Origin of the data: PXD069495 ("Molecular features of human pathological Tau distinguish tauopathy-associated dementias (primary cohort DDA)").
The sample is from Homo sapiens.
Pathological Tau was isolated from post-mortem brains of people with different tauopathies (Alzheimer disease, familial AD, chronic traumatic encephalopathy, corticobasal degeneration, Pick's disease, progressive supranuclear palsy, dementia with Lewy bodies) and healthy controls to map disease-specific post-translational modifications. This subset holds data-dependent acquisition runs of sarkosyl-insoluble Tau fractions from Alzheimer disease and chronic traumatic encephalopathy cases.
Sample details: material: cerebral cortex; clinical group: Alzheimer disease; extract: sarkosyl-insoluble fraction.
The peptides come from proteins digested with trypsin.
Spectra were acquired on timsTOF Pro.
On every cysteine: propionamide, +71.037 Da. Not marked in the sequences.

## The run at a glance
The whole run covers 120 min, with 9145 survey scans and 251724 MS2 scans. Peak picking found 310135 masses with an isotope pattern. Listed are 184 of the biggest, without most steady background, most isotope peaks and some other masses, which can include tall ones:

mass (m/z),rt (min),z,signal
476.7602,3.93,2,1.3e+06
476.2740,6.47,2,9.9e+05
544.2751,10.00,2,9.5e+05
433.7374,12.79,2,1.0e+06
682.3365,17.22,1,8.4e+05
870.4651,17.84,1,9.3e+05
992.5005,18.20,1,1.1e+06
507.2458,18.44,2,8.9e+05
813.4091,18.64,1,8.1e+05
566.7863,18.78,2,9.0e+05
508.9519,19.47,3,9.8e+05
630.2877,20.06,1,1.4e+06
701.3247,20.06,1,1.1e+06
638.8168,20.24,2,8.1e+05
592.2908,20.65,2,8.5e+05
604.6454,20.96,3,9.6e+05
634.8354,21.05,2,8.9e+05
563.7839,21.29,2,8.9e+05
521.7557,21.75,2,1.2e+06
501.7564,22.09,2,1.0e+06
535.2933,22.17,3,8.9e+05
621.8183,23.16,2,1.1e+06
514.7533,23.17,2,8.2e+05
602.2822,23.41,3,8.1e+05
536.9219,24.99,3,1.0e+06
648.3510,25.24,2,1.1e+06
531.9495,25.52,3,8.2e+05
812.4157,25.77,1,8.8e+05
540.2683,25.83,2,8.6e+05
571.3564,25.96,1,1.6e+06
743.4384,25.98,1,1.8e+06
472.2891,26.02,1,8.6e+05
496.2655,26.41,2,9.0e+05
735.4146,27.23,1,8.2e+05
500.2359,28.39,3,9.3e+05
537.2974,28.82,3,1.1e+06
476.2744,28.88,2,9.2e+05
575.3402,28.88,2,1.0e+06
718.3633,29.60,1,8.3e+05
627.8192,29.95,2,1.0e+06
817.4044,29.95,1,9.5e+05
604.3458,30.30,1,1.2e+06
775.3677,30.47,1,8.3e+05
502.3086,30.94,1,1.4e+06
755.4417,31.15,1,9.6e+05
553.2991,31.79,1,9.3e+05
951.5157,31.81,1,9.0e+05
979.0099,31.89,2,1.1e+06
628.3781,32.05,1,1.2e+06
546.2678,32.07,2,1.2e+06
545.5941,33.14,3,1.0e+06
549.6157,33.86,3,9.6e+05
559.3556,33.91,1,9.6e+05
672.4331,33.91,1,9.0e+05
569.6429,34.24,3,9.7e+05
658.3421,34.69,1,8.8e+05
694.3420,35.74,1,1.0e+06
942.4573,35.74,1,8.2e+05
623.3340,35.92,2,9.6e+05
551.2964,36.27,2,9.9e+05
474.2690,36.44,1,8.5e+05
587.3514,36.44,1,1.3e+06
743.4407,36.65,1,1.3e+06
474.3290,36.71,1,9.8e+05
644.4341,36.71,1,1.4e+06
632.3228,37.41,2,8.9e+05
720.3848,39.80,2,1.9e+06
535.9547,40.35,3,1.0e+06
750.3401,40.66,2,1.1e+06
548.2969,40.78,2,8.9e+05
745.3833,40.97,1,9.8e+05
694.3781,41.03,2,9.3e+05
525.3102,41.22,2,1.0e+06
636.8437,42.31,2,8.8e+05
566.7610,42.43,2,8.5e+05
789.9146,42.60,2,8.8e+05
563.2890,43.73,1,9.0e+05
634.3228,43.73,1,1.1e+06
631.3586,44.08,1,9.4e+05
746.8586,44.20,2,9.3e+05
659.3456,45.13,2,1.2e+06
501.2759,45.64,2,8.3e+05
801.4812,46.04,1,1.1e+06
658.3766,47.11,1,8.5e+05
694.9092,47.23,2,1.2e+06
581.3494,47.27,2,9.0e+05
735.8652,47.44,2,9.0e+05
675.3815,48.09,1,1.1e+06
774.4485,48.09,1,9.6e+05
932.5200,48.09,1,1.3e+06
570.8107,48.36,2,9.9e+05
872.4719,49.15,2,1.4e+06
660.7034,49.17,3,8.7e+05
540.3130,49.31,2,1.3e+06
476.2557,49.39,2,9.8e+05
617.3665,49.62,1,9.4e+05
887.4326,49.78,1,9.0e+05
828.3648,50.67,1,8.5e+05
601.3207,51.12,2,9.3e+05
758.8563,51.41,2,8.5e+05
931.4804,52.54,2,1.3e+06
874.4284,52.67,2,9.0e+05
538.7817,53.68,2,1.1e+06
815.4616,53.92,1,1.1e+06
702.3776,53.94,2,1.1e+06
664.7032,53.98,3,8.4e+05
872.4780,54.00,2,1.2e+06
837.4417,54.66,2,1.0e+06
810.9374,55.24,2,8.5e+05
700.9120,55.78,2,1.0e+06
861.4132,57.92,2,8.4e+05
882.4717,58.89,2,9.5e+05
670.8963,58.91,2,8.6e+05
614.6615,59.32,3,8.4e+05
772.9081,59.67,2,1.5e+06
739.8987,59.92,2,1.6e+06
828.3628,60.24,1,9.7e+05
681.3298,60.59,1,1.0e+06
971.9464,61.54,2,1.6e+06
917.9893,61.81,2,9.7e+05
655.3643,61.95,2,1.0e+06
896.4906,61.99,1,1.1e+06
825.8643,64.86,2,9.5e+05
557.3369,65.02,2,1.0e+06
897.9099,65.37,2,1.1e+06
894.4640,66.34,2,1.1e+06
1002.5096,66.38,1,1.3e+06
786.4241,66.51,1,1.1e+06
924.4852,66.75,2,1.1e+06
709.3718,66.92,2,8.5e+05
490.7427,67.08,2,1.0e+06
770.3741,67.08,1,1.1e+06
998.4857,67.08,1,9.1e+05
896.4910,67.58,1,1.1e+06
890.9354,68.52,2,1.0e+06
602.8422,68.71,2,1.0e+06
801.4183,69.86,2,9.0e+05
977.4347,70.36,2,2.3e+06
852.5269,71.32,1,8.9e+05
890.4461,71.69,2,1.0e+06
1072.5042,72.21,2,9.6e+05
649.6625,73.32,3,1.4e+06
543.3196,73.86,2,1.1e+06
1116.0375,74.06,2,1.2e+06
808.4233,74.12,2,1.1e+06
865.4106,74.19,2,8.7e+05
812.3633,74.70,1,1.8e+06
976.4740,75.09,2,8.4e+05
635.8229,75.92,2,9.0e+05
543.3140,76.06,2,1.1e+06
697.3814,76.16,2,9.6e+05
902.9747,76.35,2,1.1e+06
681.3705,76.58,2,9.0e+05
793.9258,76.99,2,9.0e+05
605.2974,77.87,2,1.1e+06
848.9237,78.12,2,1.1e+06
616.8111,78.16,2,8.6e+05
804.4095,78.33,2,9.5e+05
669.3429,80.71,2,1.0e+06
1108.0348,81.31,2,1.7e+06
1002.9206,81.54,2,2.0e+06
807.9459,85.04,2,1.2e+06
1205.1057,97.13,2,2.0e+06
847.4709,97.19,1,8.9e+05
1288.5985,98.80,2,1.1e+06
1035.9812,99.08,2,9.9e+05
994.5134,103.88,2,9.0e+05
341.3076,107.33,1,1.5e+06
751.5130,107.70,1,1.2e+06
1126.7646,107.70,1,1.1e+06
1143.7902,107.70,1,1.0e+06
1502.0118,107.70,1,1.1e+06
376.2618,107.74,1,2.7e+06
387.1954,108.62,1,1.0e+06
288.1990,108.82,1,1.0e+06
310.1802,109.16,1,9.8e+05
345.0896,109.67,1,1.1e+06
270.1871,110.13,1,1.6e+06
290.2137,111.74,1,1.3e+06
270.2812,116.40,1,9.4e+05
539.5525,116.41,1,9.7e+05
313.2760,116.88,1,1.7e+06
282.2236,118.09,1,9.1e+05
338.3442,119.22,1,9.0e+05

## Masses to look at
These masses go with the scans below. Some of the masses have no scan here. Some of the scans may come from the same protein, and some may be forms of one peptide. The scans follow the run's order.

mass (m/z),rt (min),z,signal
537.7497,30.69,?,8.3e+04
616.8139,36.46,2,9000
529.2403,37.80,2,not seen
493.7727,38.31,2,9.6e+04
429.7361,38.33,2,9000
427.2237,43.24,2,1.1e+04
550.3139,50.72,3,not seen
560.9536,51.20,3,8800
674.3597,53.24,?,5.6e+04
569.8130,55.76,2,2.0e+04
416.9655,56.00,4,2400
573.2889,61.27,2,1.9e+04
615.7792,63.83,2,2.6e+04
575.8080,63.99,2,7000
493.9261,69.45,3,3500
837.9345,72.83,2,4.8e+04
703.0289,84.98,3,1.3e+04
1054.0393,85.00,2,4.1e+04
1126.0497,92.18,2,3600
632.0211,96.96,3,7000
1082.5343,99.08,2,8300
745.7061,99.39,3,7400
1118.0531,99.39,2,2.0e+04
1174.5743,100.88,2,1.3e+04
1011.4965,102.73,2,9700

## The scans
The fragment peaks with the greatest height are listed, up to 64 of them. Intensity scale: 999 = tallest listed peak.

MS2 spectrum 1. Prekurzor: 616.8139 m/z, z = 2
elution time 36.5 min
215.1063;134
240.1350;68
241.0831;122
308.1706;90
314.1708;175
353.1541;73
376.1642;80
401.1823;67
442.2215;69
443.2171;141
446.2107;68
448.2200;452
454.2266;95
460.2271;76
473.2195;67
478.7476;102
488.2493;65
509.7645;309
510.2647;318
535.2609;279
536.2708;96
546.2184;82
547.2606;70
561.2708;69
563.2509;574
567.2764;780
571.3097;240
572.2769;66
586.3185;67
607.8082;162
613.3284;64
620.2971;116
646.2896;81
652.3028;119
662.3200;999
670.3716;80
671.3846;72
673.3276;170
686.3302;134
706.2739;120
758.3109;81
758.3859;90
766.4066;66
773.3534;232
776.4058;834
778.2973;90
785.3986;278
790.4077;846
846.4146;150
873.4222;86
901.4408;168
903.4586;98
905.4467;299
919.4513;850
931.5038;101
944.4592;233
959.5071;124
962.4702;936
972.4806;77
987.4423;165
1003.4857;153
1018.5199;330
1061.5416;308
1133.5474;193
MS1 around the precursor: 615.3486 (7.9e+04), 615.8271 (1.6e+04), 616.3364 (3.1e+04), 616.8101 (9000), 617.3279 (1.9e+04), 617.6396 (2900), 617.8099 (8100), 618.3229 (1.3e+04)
Explained peaks: 448.22 [y3 +WDK], 563.25 [y4 +D], 662.32 [y5 +V], 790.41 [y6 +K], 919.45 [y7 +E], 460.23 [y7++], 1018.52 [y8 +V], 509.76 [y8++], 1133.55 [y9 +D], 567.28 [y9++], 215.11 [b2 +VD], 314.17 [b3 +V], 443.22 [b4 +E], 571.31 [b5 +K], 670.37 [b6 +V], 785.40 [b7 +D], 546.22 [y4-NH3], 901.44 [y7-H2O], 607.81 [precursor-H2O++], 401.18 [int VDW], 510.26 [y8++ M+1]
Likeliest peptide: VDVEKVDWDK (0.99)

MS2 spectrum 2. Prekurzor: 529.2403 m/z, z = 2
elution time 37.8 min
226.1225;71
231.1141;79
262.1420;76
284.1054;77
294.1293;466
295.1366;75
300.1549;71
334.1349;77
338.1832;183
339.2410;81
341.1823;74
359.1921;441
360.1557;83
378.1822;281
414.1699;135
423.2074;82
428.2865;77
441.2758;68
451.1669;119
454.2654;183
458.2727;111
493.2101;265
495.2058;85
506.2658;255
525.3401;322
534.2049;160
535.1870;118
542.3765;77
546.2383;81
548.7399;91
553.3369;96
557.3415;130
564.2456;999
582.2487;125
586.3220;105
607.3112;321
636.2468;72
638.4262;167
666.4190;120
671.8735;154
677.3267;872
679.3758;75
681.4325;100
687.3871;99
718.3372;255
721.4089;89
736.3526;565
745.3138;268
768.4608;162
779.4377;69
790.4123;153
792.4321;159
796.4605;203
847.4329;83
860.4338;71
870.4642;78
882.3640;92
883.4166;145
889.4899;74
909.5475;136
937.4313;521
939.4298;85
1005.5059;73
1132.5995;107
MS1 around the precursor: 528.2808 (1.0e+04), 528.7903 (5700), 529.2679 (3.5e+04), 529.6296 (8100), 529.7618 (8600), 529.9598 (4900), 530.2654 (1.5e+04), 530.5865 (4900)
Explained peaks: 262.14 [y2 +DK], 359.19 [y3 +P], 506.27 [y4 +F], 607.31 [y5 +T], 736.35 [y6 +E], 883.42 [y7 +F], 451.17 [b3 +CFE], 341.18 [y3-H2O], 718.34 [y6-H2O], 534.20 [b4-H2O], 294.13 [a2], 360.16 [int FPD]
Likeliest peptide: CFETFPDK (0.99)

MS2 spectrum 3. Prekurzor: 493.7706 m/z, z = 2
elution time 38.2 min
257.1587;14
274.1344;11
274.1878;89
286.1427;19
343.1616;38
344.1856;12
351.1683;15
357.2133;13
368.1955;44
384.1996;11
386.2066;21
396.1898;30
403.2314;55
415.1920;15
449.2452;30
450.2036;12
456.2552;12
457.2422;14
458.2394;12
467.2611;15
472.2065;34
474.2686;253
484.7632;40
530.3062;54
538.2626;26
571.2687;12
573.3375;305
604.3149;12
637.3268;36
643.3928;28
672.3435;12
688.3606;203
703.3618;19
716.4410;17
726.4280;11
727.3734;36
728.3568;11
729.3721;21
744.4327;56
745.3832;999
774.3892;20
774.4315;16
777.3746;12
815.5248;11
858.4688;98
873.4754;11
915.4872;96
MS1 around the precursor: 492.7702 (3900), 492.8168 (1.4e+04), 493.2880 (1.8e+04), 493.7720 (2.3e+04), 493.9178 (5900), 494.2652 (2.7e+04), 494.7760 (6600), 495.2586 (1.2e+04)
Explained peaks: 274.19 [y2 +VR], 403.23 [y3 +E], 474.27 [y4 +A], 573.34 [y5 +V], 688.36 [y6 +D], 745.38 [y7 +G], 858.47 [y8 +L], 915.49 [y9 +G], 257.16 [y2-NH3], 386.21 [y3-NH3], 456.26 [y4-H2O], 457.24 [y4-NH3], 727.37 [y7-H2O], 728.36 [y7-NH3], 449.25 [y9-H2O++], 396.19 [b5-H2O], 484.76 [precursor-H2O++], 286.14 [int LGD], 343.16 [int GLGD]
Likeliest peptide: AGLGDVAEVR (0.99)

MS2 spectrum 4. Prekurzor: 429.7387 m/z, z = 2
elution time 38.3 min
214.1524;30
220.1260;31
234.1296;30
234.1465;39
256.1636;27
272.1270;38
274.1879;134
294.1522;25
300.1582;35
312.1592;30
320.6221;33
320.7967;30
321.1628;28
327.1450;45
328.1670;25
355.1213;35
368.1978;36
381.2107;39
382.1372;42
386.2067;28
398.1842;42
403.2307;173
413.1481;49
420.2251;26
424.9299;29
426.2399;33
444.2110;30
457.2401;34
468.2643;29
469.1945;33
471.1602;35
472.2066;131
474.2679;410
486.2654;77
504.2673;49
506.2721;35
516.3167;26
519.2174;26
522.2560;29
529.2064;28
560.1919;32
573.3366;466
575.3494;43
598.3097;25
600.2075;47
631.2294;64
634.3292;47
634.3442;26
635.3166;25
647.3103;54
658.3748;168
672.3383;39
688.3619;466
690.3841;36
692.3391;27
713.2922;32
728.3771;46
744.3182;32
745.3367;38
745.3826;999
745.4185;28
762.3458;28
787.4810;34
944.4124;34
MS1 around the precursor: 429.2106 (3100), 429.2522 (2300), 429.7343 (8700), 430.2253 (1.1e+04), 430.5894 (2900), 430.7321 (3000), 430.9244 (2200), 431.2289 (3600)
Relative to scan 3, this peptide measures about 128.06 Da lighter. The two peak together, so the shorter may have broken off the longer in the ion source. Recurring here: scan 3's y2, y3, y4, y5, y6 and y7.
Explained peaks: 274.19 [y2 +VR], 403.23 [y3 +E], 474.27 [y4 +A], 573.34 [y5 +V], 688.36 [y6 +D], 745.38 [y7 +G], 386.21 [y3-NH3], 457.24 [y4-NH3], 272.13 [int GDV], 300.16 [int VAE]
Likeliest peptide: LGDVAEVR (0.99)

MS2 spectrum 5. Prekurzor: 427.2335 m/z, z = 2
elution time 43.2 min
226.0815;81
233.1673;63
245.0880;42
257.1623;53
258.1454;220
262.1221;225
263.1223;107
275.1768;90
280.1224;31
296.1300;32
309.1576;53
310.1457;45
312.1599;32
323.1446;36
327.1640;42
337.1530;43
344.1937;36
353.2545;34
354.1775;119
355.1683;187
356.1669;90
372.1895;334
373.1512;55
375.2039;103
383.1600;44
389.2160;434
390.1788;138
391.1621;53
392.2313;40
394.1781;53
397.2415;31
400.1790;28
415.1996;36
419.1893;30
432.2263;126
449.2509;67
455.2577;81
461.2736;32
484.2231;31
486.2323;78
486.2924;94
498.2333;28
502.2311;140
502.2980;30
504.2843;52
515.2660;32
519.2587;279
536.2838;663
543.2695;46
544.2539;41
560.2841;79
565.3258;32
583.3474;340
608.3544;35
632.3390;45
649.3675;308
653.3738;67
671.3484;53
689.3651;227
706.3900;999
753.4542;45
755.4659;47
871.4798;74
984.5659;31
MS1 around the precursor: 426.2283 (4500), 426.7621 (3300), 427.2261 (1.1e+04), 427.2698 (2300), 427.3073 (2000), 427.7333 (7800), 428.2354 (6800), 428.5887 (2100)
Explained peaks: 389.22 [y3 +NQK], 536.28 [y4 +F], 649.37 [y5 +I], 706.39 [y6 +G], 257.16 [y2-H2O], 258.15 [y2-NH3], 372.19 [y3-NH3], 519.26 [y4-NH3], 632.34 [y5-NH3], 689.37 [y6-NH3], 375.20 [int IFN], 390.18 [int FNQ], 432.23 [int GIFN]
Likeliest peptide: FGIFNQK (0.99)

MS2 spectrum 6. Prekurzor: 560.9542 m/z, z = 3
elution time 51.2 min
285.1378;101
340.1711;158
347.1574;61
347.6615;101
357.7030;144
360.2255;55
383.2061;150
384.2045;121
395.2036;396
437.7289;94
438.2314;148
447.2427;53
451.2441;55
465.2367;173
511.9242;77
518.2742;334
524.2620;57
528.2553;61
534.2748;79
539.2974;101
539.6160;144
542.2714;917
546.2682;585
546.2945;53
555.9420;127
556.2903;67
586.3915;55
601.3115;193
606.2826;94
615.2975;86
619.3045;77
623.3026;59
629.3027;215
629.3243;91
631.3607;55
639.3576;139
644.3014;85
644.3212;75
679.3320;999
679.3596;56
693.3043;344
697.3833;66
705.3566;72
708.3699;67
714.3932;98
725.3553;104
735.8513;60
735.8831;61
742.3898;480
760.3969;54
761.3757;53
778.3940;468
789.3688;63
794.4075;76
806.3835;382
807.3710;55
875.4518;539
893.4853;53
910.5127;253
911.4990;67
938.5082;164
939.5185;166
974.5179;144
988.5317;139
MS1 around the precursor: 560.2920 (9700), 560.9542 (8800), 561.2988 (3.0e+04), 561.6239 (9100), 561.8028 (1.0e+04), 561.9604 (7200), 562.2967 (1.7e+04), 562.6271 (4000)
Explained peaks: 395.20 [y3 +YGR], 542.27 [y4 +F], 679.33 [y5 +H], 340.17 [y5++], 778.39 [y6 +V], 875.45 [y7 +P], 438.23 [y7++], 988.53 [y8 +L], 383.21 [b3 +RPE], 546.27 [b4 +Y], 693.30 [b5 +M[Oxidation]], 347.16 [b5++], 806.38 [b6 +L], 725.36 [b11++], 524.26 [y4-H2O], 761.38 [y6-NH3], 528.26 [b4-H2O], 629.30 [b5-CH4SO], 742.39 [b6-CH4SO], 789.37 [b6-NH3], 938.51 [b8-CH4SO], 518.27 [a4], 539.62 [precursor-CH4SO+++], 285.14 [int HF], 384.20 [int VHF], 644.32 [int PVHFY], 939.52 [b8-CH4SO M+1]
Likeliest peptide: RPEYM[Oxidation]LPVHFYGR (0.99)

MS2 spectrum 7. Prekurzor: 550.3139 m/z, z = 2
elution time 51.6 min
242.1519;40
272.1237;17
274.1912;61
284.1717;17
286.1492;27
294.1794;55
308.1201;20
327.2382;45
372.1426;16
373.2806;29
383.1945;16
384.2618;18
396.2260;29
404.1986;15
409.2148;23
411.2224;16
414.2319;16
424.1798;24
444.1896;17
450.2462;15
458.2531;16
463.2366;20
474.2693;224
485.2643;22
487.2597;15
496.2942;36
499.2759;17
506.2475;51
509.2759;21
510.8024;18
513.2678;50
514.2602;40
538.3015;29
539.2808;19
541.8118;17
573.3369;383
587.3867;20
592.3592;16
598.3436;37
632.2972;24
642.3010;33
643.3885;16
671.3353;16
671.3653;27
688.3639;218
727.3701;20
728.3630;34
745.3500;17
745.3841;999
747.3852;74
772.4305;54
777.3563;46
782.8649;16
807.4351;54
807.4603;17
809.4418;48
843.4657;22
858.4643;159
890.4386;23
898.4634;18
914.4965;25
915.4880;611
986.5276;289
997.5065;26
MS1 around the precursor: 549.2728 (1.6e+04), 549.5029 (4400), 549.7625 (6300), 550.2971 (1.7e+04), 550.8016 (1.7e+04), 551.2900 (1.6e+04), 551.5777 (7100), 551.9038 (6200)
Against scan 3, this peptide measures about 113.09 Da heavier. Recurring here: scan 3's y2, y4, y5, y6, y7, y8 and y9.
Explained peaks: 274.19 [y2 +VR], 474.27 [y4 +AE], 573.34 [y5 +V], 688.36 [y6 +D], 745.38 [y7 +G], 858.46 [y8 +L], 915.49 [y9 +G], 458.25 [y9++], 986.53 [y10 +A], 242.15 [b3 +LAG], 671.34 [y6-NH3], 727.37 [y7-H2O], 728.36 [y7-NH3], 898.46 [y9-NH3], 509.28 [b6-H2O], 272.12 [int GDV]
Likeliest peptide: LAGLGDVAEVR (0.99)

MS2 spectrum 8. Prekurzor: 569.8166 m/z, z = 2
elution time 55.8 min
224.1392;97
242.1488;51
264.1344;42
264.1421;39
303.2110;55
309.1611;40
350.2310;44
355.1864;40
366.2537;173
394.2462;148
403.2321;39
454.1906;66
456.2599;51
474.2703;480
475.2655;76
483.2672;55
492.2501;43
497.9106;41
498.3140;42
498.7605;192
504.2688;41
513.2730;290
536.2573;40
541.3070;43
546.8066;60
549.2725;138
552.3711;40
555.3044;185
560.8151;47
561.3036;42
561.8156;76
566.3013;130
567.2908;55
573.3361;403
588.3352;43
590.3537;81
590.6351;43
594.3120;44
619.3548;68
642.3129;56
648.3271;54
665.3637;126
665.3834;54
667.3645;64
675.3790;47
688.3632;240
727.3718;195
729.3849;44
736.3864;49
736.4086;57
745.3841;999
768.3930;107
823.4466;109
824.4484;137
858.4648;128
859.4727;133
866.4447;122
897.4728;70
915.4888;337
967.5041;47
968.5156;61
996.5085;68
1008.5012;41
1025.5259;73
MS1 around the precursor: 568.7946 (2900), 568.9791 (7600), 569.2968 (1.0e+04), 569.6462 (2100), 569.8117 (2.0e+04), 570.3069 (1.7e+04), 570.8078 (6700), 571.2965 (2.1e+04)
Explained peaks: none made
Likeliest peptide: unknown

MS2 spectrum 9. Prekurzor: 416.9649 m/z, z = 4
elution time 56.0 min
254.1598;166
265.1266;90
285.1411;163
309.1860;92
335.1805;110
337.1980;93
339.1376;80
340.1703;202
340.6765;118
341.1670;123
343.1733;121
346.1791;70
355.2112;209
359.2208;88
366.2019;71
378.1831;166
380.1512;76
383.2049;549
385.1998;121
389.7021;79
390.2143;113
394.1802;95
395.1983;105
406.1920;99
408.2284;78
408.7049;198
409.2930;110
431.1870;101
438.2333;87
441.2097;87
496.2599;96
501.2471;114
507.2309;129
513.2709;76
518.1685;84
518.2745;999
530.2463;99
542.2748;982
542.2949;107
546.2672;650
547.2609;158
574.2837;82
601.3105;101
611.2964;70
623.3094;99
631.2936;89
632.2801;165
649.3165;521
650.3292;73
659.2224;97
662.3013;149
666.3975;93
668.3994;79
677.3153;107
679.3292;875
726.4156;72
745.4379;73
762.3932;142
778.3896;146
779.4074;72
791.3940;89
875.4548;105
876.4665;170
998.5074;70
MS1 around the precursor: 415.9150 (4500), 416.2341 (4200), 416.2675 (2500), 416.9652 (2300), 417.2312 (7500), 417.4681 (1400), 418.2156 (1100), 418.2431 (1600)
Relative to scan 6, the neutral mass is about 16.01 Da lighter. Shared peaks include scan 6's b4, y3, y4, y5, y5++, y6, y7 and y7++.
Explained peaks: 395.20 [y3 +YGR], 542.27 [y4 +F], 679.33 [y5 +H], 340.17 [y5++], 778.39 [y6 +V], 389.70 [y6++], 875.45 [y7 +P], 438.23 [y7++], 254.16 [b2 +RP], 383.20 [b3 +E], 546.27 [b4 +Y], 677.32 [b5 +M], 378.18 [y3-NH3], 662.30 [y5-NH3], 265.13 [b4-NH3++], 355.21 [a3], 518.27 [a4], 649.32 [a5]
Likeliest peptide: RPEYMLPVHFYGR (0.99)

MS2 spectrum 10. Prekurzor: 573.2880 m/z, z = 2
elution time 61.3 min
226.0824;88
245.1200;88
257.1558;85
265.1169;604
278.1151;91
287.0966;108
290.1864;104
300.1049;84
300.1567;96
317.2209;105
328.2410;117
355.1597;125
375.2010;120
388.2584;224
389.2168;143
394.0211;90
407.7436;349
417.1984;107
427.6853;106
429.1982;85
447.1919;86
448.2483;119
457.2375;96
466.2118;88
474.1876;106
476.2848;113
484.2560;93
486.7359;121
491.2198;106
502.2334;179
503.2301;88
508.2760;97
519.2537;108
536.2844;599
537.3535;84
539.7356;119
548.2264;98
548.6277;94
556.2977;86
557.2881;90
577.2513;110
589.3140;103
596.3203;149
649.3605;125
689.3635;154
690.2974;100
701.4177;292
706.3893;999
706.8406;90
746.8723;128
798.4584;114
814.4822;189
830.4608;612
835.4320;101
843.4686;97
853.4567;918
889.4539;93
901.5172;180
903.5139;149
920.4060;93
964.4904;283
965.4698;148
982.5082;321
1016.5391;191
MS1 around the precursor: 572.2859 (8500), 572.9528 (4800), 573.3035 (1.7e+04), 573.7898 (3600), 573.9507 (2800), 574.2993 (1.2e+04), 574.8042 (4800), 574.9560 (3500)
Relative to scan 5, this peptide measures about 292.11 Da heavier. The peaks in common include that scan's y3, y4, y5 and y6.
Explained peaks: 389.22 [y3 +NQK], 536.28 [y4 +F], 649.36 [y5 +I], 706.39 [y6 +G], 853.46 [y7 +F], 982.51 [y8 +E], 519.25 [y4-NH3], 689.36 [y6-NH3], 964.49 [y8-H2O], 965.47 [y8-NH3], 265.12 [a2], 375.20 [int IFN]
Likeliest peptide: YEFGIFNQK (0.99)

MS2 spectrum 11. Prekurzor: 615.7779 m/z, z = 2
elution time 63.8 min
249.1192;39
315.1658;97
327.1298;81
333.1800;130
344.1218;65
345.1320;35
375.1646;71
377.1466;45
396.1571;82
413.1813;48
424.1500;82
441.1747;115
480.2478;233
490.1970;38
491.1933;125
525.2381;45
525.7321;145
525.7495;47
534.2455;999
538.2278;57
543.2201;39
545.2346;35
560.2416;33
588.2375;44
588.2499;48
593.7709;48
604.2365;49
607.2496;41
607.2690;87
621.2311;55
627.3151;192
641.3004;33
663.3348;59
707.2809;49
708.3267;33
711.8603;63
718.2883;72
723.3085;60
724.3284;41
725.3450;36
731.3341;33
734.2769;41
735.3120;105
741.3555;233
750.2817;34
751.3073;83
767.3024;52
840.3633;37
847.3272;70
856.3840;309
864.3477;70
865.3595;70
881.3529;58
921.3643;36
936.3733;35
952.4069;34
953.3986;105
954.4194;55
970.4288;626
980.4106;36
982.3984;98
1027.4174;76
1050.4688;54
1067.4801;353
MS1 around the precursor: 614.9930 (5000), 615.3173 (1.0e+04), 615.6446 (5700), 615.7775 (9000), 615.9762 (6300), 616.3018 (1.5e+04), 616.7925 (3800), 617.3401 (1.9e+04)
Explained peaks: 333.18 [y3 +EGK], 480.25 [y4 +F], 627.32 [y5 +F], 741.36 [y6 +N], 856.38 [y7 +D], 970.43 [y8 +N], 1067.48 [y9 +P], 534.25 [y9++], 375.16 [b3 +YPN], 490.20 [b4 +D], 604.24 [b5 +N], 751.31 [b6 +F], 1027.42 [b8 +FE], 315.17 [y3-H2O], 724.33 [y6-NH3], 952.41 [y8-H2O], 953.40 [y8-NH3], 525.24 [y9-H2O++], 525.73 [y9-NH3++], 734.28 [b6-NH3], 881.35 [b7-NH3], 723.31 [a6], 607.27 [precursor-NH3++], 327.13 [int PND], 344.12 [int NDN], 377.15 [int DNF], 441.17 [int PNDN], 491.19 [int NDNF], 538.23 [int NFFE], 735.31 [int PNDNFF]
Likeliest peptide: YPNDNFFEGK (0.99)

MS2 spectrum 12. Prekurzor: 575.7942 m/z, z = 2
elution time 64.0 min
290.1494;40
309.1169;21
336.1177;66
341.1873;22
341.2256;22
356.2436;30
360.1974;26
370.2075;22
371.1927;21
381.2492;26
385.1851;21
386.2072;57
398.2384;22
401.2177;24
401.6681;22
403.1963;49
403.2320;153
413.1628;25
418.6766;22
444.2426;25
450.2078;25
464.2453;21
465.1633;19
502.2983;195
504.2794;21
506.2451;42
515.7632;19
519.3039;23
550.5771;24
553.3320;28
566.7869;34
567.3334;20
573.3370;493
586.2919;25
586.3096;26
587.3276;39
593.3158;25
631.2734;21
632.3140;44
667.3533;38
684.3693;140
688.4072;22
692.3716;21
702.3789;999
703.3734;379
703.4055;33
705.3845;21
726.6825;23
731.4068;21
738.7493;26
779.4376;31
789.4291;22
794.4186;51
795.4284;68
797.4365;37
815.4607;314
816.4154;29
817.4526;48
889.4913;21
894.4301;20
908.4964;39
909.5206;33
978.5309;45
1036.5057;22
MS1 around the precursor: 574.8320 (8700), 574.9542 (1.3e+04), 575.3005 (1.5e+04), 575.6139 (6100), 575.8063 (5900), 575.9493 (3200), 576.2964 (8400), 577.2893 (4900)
Explained peaks: 290.15 [y2 +DR], 403.23 [y3 +L], 502.30 [y4 +V], 573.34 [y5 +A], 702.38 [y6 +E], 815.46 [y7 +I], 978.53 [y8 +Y], 336.12 [b3 +GDY], 386.21 [y3-NH3], 684.37 [y6-H2O], 797.44 [y7-H2O], 631.27 [b6-H2O], 566.79 [precursor-H2O++]
Likeliest peptide: GDYIEAVLDR (0.99)

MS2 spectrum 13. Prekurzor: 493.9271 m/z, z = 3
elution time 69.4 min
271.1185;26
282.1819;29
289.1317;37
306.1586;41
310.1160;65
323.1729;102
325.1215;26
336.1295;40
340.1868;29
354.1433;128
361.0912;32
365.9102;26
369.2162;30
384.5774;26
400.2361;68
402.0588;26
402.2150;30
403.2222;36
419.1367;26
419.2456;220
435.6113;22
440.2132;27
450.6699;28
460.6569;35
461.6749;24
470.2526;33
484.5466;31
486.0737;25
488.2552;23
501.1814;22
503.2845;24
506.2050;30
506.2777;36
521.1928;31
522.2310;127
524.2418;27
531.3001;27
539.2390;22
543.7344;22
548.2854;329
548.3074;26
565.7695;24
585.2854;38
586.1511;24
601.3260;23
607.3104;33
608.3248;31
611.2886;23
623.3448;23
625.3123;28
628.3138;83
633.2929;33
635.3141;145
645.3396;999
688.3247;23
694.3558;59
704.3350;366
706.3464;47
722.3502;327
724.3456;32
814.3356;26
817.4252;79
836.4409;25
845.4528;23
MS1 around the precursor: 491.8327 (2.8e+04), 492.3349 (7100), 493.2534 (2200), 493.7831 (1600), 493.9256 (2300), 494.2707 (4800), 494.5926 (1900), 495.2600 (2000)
Explained peaks: 306.16 [y2 +MR], 419.25 [y3 +L], 548.29 [y4 +E], 645.34 [y5 +P], 323.17 [y5++], 845.45 [y7 +SI], 354.14 [b3 +DTH], 522.23 [b5 +PA], 635.31 [b6 +L], 722.35 [b7 +S], 289.13 [y2-NH3], 402.22 [y3-NH3], 628.31 [y5-NH3], 623.34 [y11-H2O++], 336.13 [b3-H2O], 704.34 [b7-H2O], 817.43 [b8-H2O], 694.36 [a7], 488.26 [precursor-NH3+++], 282.18 [int PAL], 340.19 [int IPE], 369.22 [int PALS]
Likeliest peptide: DTHPALSIPELMR (0.99)

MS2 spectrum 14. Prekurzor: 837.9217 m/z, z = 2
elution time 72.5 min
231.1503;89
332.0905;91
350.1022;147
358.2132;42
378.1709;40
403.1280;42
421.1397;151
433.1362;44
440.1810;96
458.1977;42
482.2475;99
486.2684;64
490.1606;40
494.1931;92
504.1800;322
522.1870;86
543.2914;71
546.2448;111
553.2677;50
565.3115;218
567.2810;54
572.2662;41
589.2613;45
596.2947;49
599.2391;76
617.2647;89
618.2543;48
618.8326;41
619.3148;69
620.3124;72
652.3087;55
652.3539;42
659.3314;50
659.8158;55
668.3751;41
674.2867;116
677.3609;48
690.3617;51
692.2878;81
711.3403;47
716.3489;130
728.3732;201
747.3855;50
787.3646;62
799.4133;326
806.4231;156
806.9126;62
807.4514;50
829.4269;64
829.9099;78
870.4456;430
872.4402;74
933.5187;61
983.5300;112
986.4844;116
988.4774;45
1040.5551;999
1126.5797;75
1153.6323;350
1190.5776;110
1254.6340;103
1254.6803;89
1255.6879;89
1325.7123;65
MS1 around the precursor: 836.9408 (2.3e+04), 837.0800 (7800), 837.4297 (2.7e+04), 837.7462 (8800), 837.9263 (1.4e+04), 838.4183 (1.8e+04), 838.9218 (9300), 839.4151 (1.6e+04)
Explained peaks: 565.31 [y5], 728.37 [y6 +Y], 799.41 [y7 +A], 870.45 [y8 +A], 983.53 [y9 +L], 1040.56 [y10 +G], 1153.63 [y11 +L], 1254.68 [y12 +T], 1325.71 [y13 +A], 350.10 [b3 +DSM[Oxidation]], 421.14 [b4 +A], 522.19 [b5 +T], 692.29 [b7 +LG], 711.34 [y6-NH3], 618.83 [y12-H2O++], 332.09 [b3-H2O], 403.13 [b4-H2O], 504.18 [b5-H2O], 617.26 [b6-H2O], 674.29 [b7-H2O], 787.36 [b8-H2O], 494.19 [a5], 1255.69 [y12 M+1]
Likeliest peptide: DSM[Oxidation]ATLGLAAYGYGIR (0.99)

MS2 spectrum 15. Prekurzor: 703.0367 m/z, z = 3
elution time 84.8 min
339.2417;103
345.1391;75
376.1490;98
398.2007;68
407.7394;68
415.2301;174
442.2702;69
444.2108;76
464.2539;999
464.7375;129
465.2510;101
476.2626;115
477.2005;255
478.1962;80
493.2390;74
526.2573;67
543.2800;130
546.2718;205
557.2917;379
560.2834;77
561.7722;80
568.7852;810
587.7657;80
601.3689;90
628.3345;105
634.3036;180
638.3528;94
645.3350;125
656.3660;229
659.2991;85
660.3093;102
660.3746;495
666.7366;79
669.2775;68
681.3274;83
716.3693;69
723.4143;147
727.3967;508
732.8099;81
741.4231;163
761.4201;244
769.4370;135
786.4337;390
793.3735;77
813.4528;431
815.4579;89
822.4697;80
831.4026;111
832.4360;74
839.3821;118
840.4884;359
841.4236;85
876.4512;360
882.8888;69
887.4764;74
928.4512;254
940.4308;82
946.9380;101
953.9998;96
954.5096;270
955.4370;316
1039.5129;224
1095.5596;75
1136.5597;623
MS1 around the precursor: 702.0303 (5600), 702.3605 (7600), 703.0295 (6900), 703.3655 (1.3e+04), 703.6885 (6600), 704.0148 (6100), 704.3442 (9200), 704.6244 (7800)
Explained peaks: 464.25 [y4], 660.37 [y6 +PV], 761.42 [y7 +T], 876.45 [y8 +D], 1039.51 [y9 +Y], 1136.56 [y10 +P], 568.79 [y10++], 634.30 [y11++ +M], 557.29 [b5], 656.37 [b6 +V], 769.44 [b7 +L], 840.49 [b8 +A], 638.35 [b6-H2O], 822.47 [b8-H2O], 954.51 [b9-NH3], 345.14 [int DTQ], 376.15 [int PYD], 444.21 [int DTQV], 477.20 [int PYDT]
Likeliest peptide: LDTQVVLAMPYDTPVPGYK (0.99)

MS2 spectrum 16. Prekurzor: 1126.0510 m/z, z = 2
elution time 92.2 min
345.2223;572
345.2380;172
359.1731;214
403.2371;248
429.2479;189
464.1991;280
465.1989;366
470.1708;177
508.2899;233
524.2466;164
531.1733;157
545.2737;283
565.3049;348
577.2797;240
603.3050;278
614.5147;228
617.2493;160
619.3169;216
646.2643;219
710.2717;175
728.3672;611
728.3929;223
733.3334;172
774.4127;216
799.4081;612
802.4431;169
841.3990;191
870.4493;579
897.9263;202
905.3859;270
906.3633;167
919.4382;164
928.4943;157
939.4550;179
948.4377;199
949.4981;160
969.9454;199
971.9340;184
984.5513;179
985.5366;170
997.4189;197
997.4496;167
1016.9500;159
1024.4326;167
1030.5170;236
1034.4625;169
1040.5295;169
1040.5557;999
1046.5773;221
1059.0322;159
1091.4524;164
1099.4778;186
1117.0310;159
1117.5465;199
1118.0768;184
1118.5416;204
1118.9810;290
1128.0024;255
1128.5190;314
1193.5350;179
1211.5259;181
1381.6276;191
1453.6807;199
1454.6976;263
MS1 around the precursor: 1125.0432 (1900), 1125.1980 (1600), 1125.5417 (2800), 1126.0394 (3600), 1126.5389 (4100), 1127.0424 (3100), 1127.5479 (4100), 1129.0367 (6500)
Compared with scan 14, this peptide measures about 576.26 Da heavier. Shared peaks include that scan's y5, y6, y7, y8 and y10. Moved by the same mass: scan 14's b4 to 997.42 (b9 here).
Explained peaks: 345.22 [y3 +GIR], 508.29 [y4 +Y], 565.30 [y5 +G], 728.37 [y6 +Y], 799.41 [y7 +A], 870.45 [y8 +A], 1040.56 [y10 +GL], 464.20 [b4], 577.28 [b5 +L], 997.42 [b9], 1211.53 [b11 +TL], 1381.63 [b13 +GL], 1034.46 [b10-CH4SO], 1193.54 [b11-H2O], 1117.03 [precursor-H2O++], 1117.55 [precursor-NH3++]
Likeliest peptide: AACFLDSM[Oxidation]ATLGLAAYGYGIR (0.99)

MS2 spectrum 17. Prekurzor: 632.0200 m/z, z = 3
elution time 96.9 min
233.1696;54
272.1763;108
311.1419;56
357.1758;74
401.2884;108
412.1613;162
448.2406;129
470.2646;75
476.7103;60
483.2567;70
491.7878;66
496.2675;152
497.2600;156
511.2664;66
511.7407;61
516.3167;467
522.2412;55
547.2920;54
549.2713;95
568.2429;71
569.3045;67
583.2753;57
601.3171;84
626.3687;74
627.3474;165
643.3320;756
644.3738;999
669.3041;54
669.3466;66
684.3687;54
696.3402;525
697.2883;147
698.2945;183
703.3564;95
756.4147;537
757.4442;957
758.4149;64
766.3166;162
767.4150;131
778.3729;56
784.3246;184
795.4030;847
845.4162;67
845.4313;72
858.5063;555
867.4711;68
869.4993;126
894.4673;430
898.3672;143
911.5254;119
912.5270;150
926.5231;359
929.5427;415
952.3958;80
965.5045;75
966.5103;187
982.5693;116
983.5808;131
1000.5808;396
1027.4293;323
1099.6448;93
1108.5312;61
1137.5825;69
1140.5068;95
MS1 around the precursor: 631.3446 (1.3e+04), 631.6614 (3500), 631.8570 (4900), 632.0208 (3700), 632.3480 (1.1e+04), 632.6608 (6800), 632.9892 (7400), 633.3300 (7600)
Explained peaks: 401.29 [y3 +IIR], 516.32 [y4 +D], 644.37 [y5 +Q], 757.44 [y6 +L], 858.51 [y7 +T], 929.54 [y8 +A], 1000.58 [y9 +A], 1099.64 [y10 +V], 549.27 [b4], 696.34 [b5 +F], 795.40 [b6 +V], 894.47 [b7 +V], 965.50 [b8 +A], 483.26 [b8++], 1137.58 [b10 +AT], 569.30 [b10++], 626.37 [y5-H2O], 627.35 [y5-NH3], 911.53 [y8-H2O], 912.53 [y8-NH3], 982.57 [y9-H2O], 491.79 [y9-H2O++], 778.37 [b6-NH3], 767.42 [a6], 311.14 [int YF], 357.18 [int LQD], 470.26 [int LQDI], 568.24 [int QEYF], 983.58 [y9-H2O M+1]
Likeliest peptide: KQEYFVVAATLQDIIR (0.99)

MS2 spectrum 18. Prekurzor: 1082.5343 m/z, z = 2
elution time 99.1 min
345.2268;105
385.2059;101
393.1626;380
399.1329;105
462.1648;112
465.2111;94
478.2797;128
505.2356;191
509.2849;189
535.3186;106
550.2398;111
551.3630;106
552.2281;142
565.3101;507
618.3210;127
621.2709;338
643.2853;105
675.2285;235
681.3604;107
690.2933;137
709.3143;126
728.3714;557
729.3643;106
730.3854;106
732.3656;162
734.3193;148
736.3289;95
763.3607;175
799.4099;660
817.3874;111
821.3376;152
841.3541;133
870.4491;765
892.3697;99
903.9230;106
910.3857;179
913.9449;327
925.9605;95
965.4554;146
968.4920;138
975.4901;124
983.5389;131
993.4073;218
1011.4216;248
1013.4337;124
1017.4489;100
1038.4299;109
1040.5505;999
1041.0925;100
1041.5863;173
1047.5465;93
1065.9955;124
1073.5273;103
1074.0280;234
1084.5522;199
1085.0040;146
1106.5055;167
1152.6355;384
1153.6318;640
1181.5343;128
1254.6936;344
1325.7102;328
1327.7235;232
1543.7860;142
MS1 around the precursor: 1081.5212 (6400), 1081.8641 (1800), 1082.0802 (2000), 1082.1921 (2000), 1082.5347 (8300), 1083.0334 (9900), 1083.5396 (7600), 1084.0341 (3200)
Relative to scan 16, this peptide measures about 87.03 Da lighter. The peaks in common include scan 16's y3, y5, y6, y7, y8 and y10. Moved by the same mass: that scan's b9 to 910.39 (b8 here).
Explained peaks: 345.23 [y3 +GIR], 565.31 [y5 +GY], 728.37 [y6 +Y], 799.41 [y7 +A], 870.45 [y8 +A], 983.54 [y9 +L], 1040.55 [y10 +G], 1153.63 [y11 +L], 1254.69 [y12 +T], 1325.71 [y13 +A], 1543.79 [y15 +SM], 393.16 [b3 +ACF], 621.27 [b5 +LD], 910.39 [b8 +SMA], 1011.42 [b9 +T], 1181.53 [b11 +LG], 690.29 [b6-H2O], 821.34 [b7-H2O], 892.37 [b8-H2O], 993.41 [b9-H2O], 1106.51 [b10-H2O], 1073.53 [precursor-H2O++], 1074.03 [precursor-NH3++]
Likeliest peptide: ACFLDSMATLGLAAYGYGIR (0.99)

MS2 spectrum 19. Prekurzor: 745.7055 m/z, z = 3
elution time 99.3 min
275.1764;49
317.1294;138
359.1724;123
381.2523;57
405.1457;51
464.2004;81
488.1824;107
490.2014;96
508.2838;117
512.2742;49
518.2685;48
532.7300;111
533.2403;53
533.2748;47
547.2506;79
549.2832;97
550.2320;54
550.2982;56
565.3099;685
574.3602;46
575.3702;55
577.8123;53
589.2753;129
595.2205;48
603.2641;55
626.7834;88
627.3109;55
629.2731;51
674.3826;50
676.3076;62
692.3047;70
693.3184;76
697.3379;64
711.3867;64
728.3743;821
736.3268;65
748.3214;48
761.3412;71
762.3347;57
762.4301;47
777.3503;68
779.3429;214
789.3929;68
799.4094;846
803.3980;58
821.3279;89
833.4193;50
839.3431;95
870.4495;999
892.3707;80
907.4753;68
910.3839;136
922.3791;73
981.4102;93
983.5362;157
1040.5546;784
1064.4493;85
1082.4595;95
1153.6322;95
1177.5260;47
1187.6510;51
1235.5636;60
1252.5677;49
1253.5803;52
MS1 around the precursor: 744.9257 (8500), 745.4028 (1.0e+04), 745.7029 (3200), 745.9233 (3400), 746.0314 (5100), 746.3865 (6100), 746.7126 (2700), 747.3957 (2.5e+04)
Against scan 16, this peptide measures about 15.99 Da lighter. Recurring here: that scan's b4, y4, y5, y6, y7, y8 and y10. Shifted by that mass: scan 16's b9 to 981.41.
Explained peaks: 508.28 [y4], 565.31 [y5 +G], 728.37 [y6 +Y], 799.41 [y7 +A], 870.45 [y8 +A], 983.54 [y9 +L], 1040.55 [y10 +G], 1153.63 [y11 +L], 317.13 [b3 +AAC], 464.20 [b4 +F], 692.30 [b6 +LD], 779.34 [b7 +S], 910.38 [b8 +M], 981.41 [b9 +A], 1082.46 [b10 +T], 1252.57 [b12 +LG], 512.27 [y10-NH3++], 761.34 [b7-H2O], 892.37 [b8-H2O], 1064.45 [b10-H2O], 1177.53 [b11-H2O], 405.15 [int DSMA], 550.23 [int CFLD], 1253.58 [b12 M+1]
Likeliest peptide: AACFLDSMATLGLAAYGYGIR (0.99)

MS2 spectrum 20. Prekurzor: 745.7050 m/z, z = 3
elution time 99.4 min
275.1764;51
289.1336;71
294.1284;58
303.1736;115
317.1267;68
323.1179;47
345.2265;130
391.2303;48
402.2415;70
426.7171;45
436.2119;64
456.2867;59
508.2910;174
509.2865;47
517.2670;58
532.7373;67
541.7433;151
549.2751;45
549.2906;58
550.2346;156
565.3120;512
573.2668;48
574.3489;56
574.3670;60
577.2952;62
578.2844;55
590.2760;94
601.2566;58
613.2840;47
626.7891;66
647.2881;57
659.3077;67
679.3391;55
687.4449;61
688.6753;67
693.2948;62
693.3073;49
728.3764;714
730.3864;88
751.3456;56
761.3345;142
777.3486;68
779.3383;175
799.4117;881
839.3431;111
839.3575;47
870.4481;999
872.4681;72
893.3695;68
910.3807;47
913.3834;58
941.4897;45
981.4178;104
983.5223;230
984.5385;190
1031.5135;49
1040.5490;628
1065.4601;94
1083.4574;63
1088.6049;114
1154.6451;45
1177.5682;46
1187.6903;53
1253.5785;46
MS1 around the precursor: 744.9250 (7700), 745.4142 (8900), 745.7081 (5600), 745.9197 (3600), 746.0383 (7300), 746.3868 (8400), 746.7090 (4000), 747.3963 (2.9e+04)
Same precursor as scan 19 and at about the same time. Recurring here: that scan's b9, y4, y5, y6, y7, y8, y9 and y10.
Explained peaks: 345.23 [y3 +GIR], 508.29 [y4 +Y], 565.31 [y5 +G], 728.38 [y6 +Y], 799.41 [y7 +A], 870.45 [y8 +A], 983.52 [y9 +L], 1040.55 [y10 +G], 317.13 [b3 +AAC], 779.34 [b7], 910.38 [b8 +M], 981.42 [b9 +A], 761.33 [b7-H2O], 289.13 [a3], 751.35 [a7], 550.23 [int CFLD]
Likeliest peptide: AACFLDSMATLGLAAYGYGIR (0.99)

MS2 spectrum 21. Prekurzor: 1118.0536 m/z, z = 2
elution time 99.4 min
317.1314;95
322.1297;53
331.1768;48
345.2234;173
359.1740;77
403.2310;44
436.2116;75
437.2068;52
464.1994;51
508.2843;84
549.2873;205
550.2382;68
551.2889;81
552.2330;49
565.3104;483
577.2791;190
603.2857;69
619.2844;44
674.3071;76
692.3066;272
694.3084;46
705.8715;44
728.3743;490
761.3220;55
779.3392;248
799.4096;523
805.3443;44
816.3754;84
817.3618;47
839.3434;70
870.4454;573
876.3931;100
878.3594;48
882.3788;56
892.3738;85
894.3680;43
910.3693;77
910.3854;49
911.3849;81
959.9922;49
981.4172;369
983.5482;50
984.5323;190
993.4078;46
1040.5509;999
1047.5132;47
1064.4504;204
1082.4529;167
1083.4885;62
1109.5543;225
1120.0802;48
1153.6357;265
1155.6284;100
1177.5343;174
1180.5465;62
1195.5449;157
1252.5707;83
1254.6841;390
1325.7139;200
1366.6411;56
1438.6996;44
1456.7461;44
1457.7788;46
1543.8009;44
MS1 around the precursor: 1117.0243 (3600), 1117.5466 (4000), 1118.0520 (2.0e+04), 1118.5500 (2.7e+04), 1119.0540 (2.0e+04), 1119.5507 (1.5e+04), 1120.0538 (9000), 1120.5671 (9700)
Same neutral mass as scan 20, in a different charge state and at about the same time. Shared peaks include scan 20's b9, y3, y4, y5, y6, y7, y8 and y10.
Explained peaks: 345.22 [y3 +GIR], 508.28 [y4 +Y], 565.31 [y5 +G], 728.37 [y6 +Y], 799.41 [y7 +A], 870.45 [y8 +A], 1040.55 [y10 +GL], 1153.64 [y11 +L], 1254.68 [y12 +T], 1325.71 [y13 +A], 1456.75 [y14 +M], 1543.80 [y15 +S], 959.99 [y18++ +FLD], 317.13 [b3 +AAC], 464.20 [b4 +F], 577.28 [b5 +L], 692.31 [b6 +D], 779.34 [b7 +S], 910.39 [b8 +M], 981.42 [b9 +A], 1082.45 [b10 +T], 1195.54 [b11 +L], 1252.57 [b12 +G], 674.31 [b6-H2O], 761.32 [b7-H2O], 892.37 [b8-H2O], 1064.45 [b10-H2O], 1177.53 [b11-H2O], 549.29 [a5], 882.38 [a8]
Likeliest peptide: AACFLDSMATLGLAAYGYGIR (0.99)

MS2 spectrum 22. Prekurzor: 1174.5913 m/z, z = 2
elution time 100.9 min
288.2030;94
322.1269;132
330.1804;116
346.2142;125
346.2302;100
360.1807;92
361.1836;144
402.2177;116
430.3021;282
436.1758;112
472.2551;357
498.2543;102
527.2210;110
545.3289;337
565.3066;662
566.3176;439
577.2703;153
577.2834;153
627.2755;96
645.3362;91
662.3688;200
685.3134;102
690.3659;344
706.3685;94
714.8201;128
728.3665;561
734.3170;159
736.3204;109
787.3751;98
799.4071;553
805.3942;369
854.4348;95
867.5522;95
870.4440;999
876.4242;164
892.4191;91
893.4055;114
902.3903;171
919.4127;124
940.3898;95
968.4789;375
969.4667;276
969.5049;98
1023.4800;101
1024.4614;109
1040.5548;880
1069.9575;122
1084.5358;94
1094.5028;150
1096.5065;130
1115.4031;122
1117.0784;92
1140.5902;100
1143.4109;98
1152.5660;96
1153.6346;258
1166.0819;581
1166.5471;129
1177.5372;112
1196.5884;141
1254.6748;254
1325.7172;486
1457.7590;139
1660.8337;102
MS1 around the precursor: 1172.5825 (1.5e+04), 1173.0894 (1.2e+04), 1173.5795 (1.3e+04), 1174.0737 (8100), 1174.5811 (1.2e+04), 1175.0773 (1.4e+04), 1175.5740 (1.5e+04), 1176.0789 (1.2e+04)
Relative to scan 19, the neutral mass is about 113.07 Da heavier. Shared peaks include that scan's y5, y6, y7, y8, y10 and y11. Moved by the same mass: scan 19's b4 to 577.28 (b5 here), b6 to 805.39 (b7 here), b7 to 892.42 (b8 here), b8 to 1023.48 (b9 here), b9 to 1094.50 (b10 here).
Explained peaks: 288.20 [y2 +IR], 565.31 [y5 +GYG], 728.37 [y6 +Y], 799.41 [y7 +A], 870.44 [y8 +A], 1040.55 [y10 +GL], 1153.63 [y11 +L], 1254.67 [y12 +T], 1325.72 [y13 +A], 577.28 [b5], 690.37 [b6 +L], 805.39 [b7 +D], 892.42 [b8 +S], 1023.48 [b9 +M], 1094.50 [b10 +A], 787.38 [b7-H2O], 1177.54 [b11-H2O], 662.37 [a6], 1166.08 [precursor-NH3++]
Likeliest peptide: LAACFLDSMATLGLAAYGYGIR (0.99)

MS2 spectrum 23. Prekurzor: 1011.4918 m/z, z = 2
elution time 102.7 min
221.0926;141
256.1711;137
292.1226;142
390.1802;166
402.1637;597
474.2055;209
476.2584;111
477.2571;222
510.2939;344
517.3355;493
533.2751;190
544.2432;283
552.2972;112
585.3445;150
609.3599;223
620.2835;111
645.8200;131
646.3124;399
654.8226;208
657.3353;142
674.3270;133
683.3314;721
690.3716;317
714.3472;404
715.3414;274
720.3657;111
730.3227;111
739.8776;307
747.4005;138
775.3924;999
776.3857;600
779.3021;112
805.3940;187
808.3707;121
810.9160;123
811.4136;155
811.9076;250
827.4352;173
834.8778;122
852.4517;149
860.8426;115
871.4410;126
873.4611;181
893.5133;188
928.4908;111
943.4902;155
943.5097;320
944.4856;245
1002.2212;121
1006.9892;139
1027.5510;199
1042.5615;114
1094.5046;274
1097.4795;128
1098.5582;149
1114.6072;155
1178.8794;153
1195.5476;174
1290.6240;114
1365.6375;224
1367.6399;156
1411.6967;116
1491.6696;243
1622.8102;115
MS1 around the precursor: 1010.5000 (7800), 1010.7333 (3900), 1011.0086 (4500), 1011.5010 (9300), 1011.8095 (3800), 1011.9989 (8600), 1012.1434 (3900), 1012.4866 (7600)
Compared with scan 22, this peptide measures about 326.20 Da lighter. Shared peaks include scan 22's b6, b7 and b10. Shifted by that mass: that scan's y6 to 402.16 (y3 here), y8 to 544.24 (y5 here), y10 to 714.35 (y7 here), y11 to 827.44 (y8 here), y12 to 928.49 (y9 here).
Explained peaks: 402.16 [y3 +YGY], 544.24 [y5 +AA], 657.34 [y6 +L], 714.35 [y7 +G], 827.44 [y8 +L], 928.49 [y9 +T], 690.37 [b6], 805.39 [b7 +D], 1094.50 [b10 +SMA], 1195.55 [b11 +T], 1365.64 [b13 +LG], 221.09 [y2-H2O], 1290.62 [b12-H2O]
Likeliest peptide: LAACFLDSMATLGLAAYGY (0.90)

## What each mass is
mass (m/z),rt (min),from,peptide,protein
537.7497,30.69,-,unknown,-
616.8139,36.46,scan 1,VDVEKVDWDK,PYGB
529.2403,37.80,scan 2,CFETFPDK,PYGB
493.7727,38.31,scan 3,AGLGDVAEVR,PYGB
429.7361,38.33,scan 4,LGDVAEVR,PYGB
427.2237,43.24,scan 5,FGIFNQK,PYGB (or a close relative)
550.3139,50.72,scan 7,LAGLGDVAEVR,PYGB
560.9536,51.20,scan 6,RPEYM[Oxidation]LPVHFYGR,PYGB
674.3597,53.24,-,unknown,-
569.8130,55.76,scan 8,unknown,-
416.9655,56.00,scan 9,RPEYMLPVHFYGR,PYGB
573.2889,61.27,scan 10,YEFGIFNQK,PYGB (or a close relative)
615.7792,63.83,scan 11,YPNDNFFEGK,PYGB (or a close relative)
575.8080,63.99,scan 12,GDYIEAVLDR,PYGB
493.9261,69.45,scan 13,DTHPALSIPELMR,PYGB
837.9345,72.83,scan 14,DSM[Oxidation]ATLGLAAYGYGIR,PYGB (or a close relative)
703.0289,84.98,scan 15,LDTQVVLAMPYDTPVPGYK,PYGB
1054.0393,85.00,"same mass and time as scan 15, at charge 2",LDTQVVLAMPYDTPVPGYK,PYGB
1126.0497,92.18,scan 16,AACFLDSM[Oxidation]ATLGLAAYGYGIR,PYGB (or a close relative)
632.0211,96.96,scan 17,KQEYFVVAATLQDIIR,PYGB (or a close relative)
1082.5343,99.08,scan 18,ACFLDSMATLGLAAYGYGIR,PYGB (or a close relative)
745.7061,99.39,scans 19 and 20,AACFLDSMATLGLAAYGYGIR,PYGB (or a close relative)
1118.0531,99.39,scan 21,AACFLDSMATLGLAAYGYGIR,PYGB (or a close relative)
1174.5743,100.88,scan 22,LAACFLDSMATLGLAAYGYGIR,PYGB (or a close relative)
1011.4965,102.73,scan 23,LAACFLDSMATLGLAAYGY,PYGB (or a close relative)

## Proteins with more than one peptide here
- Scans 1, 2, 3, 4, 5, 6, 7, 9, 10, 11, 12, 13, 14, 15, 16, 17, 18, 19, 20, 21, 22 and 23: 18 peptides of Glycogen phosphorylase, brain form (PYGB, P11216). These scans cover residues 19-29, 140-170, 194-206, 217-235, 261-270, 281-290, 295-310, 326-333, 340-352 and 355-364 of its 843 residues. 9 of the peptides could also come from a close relative.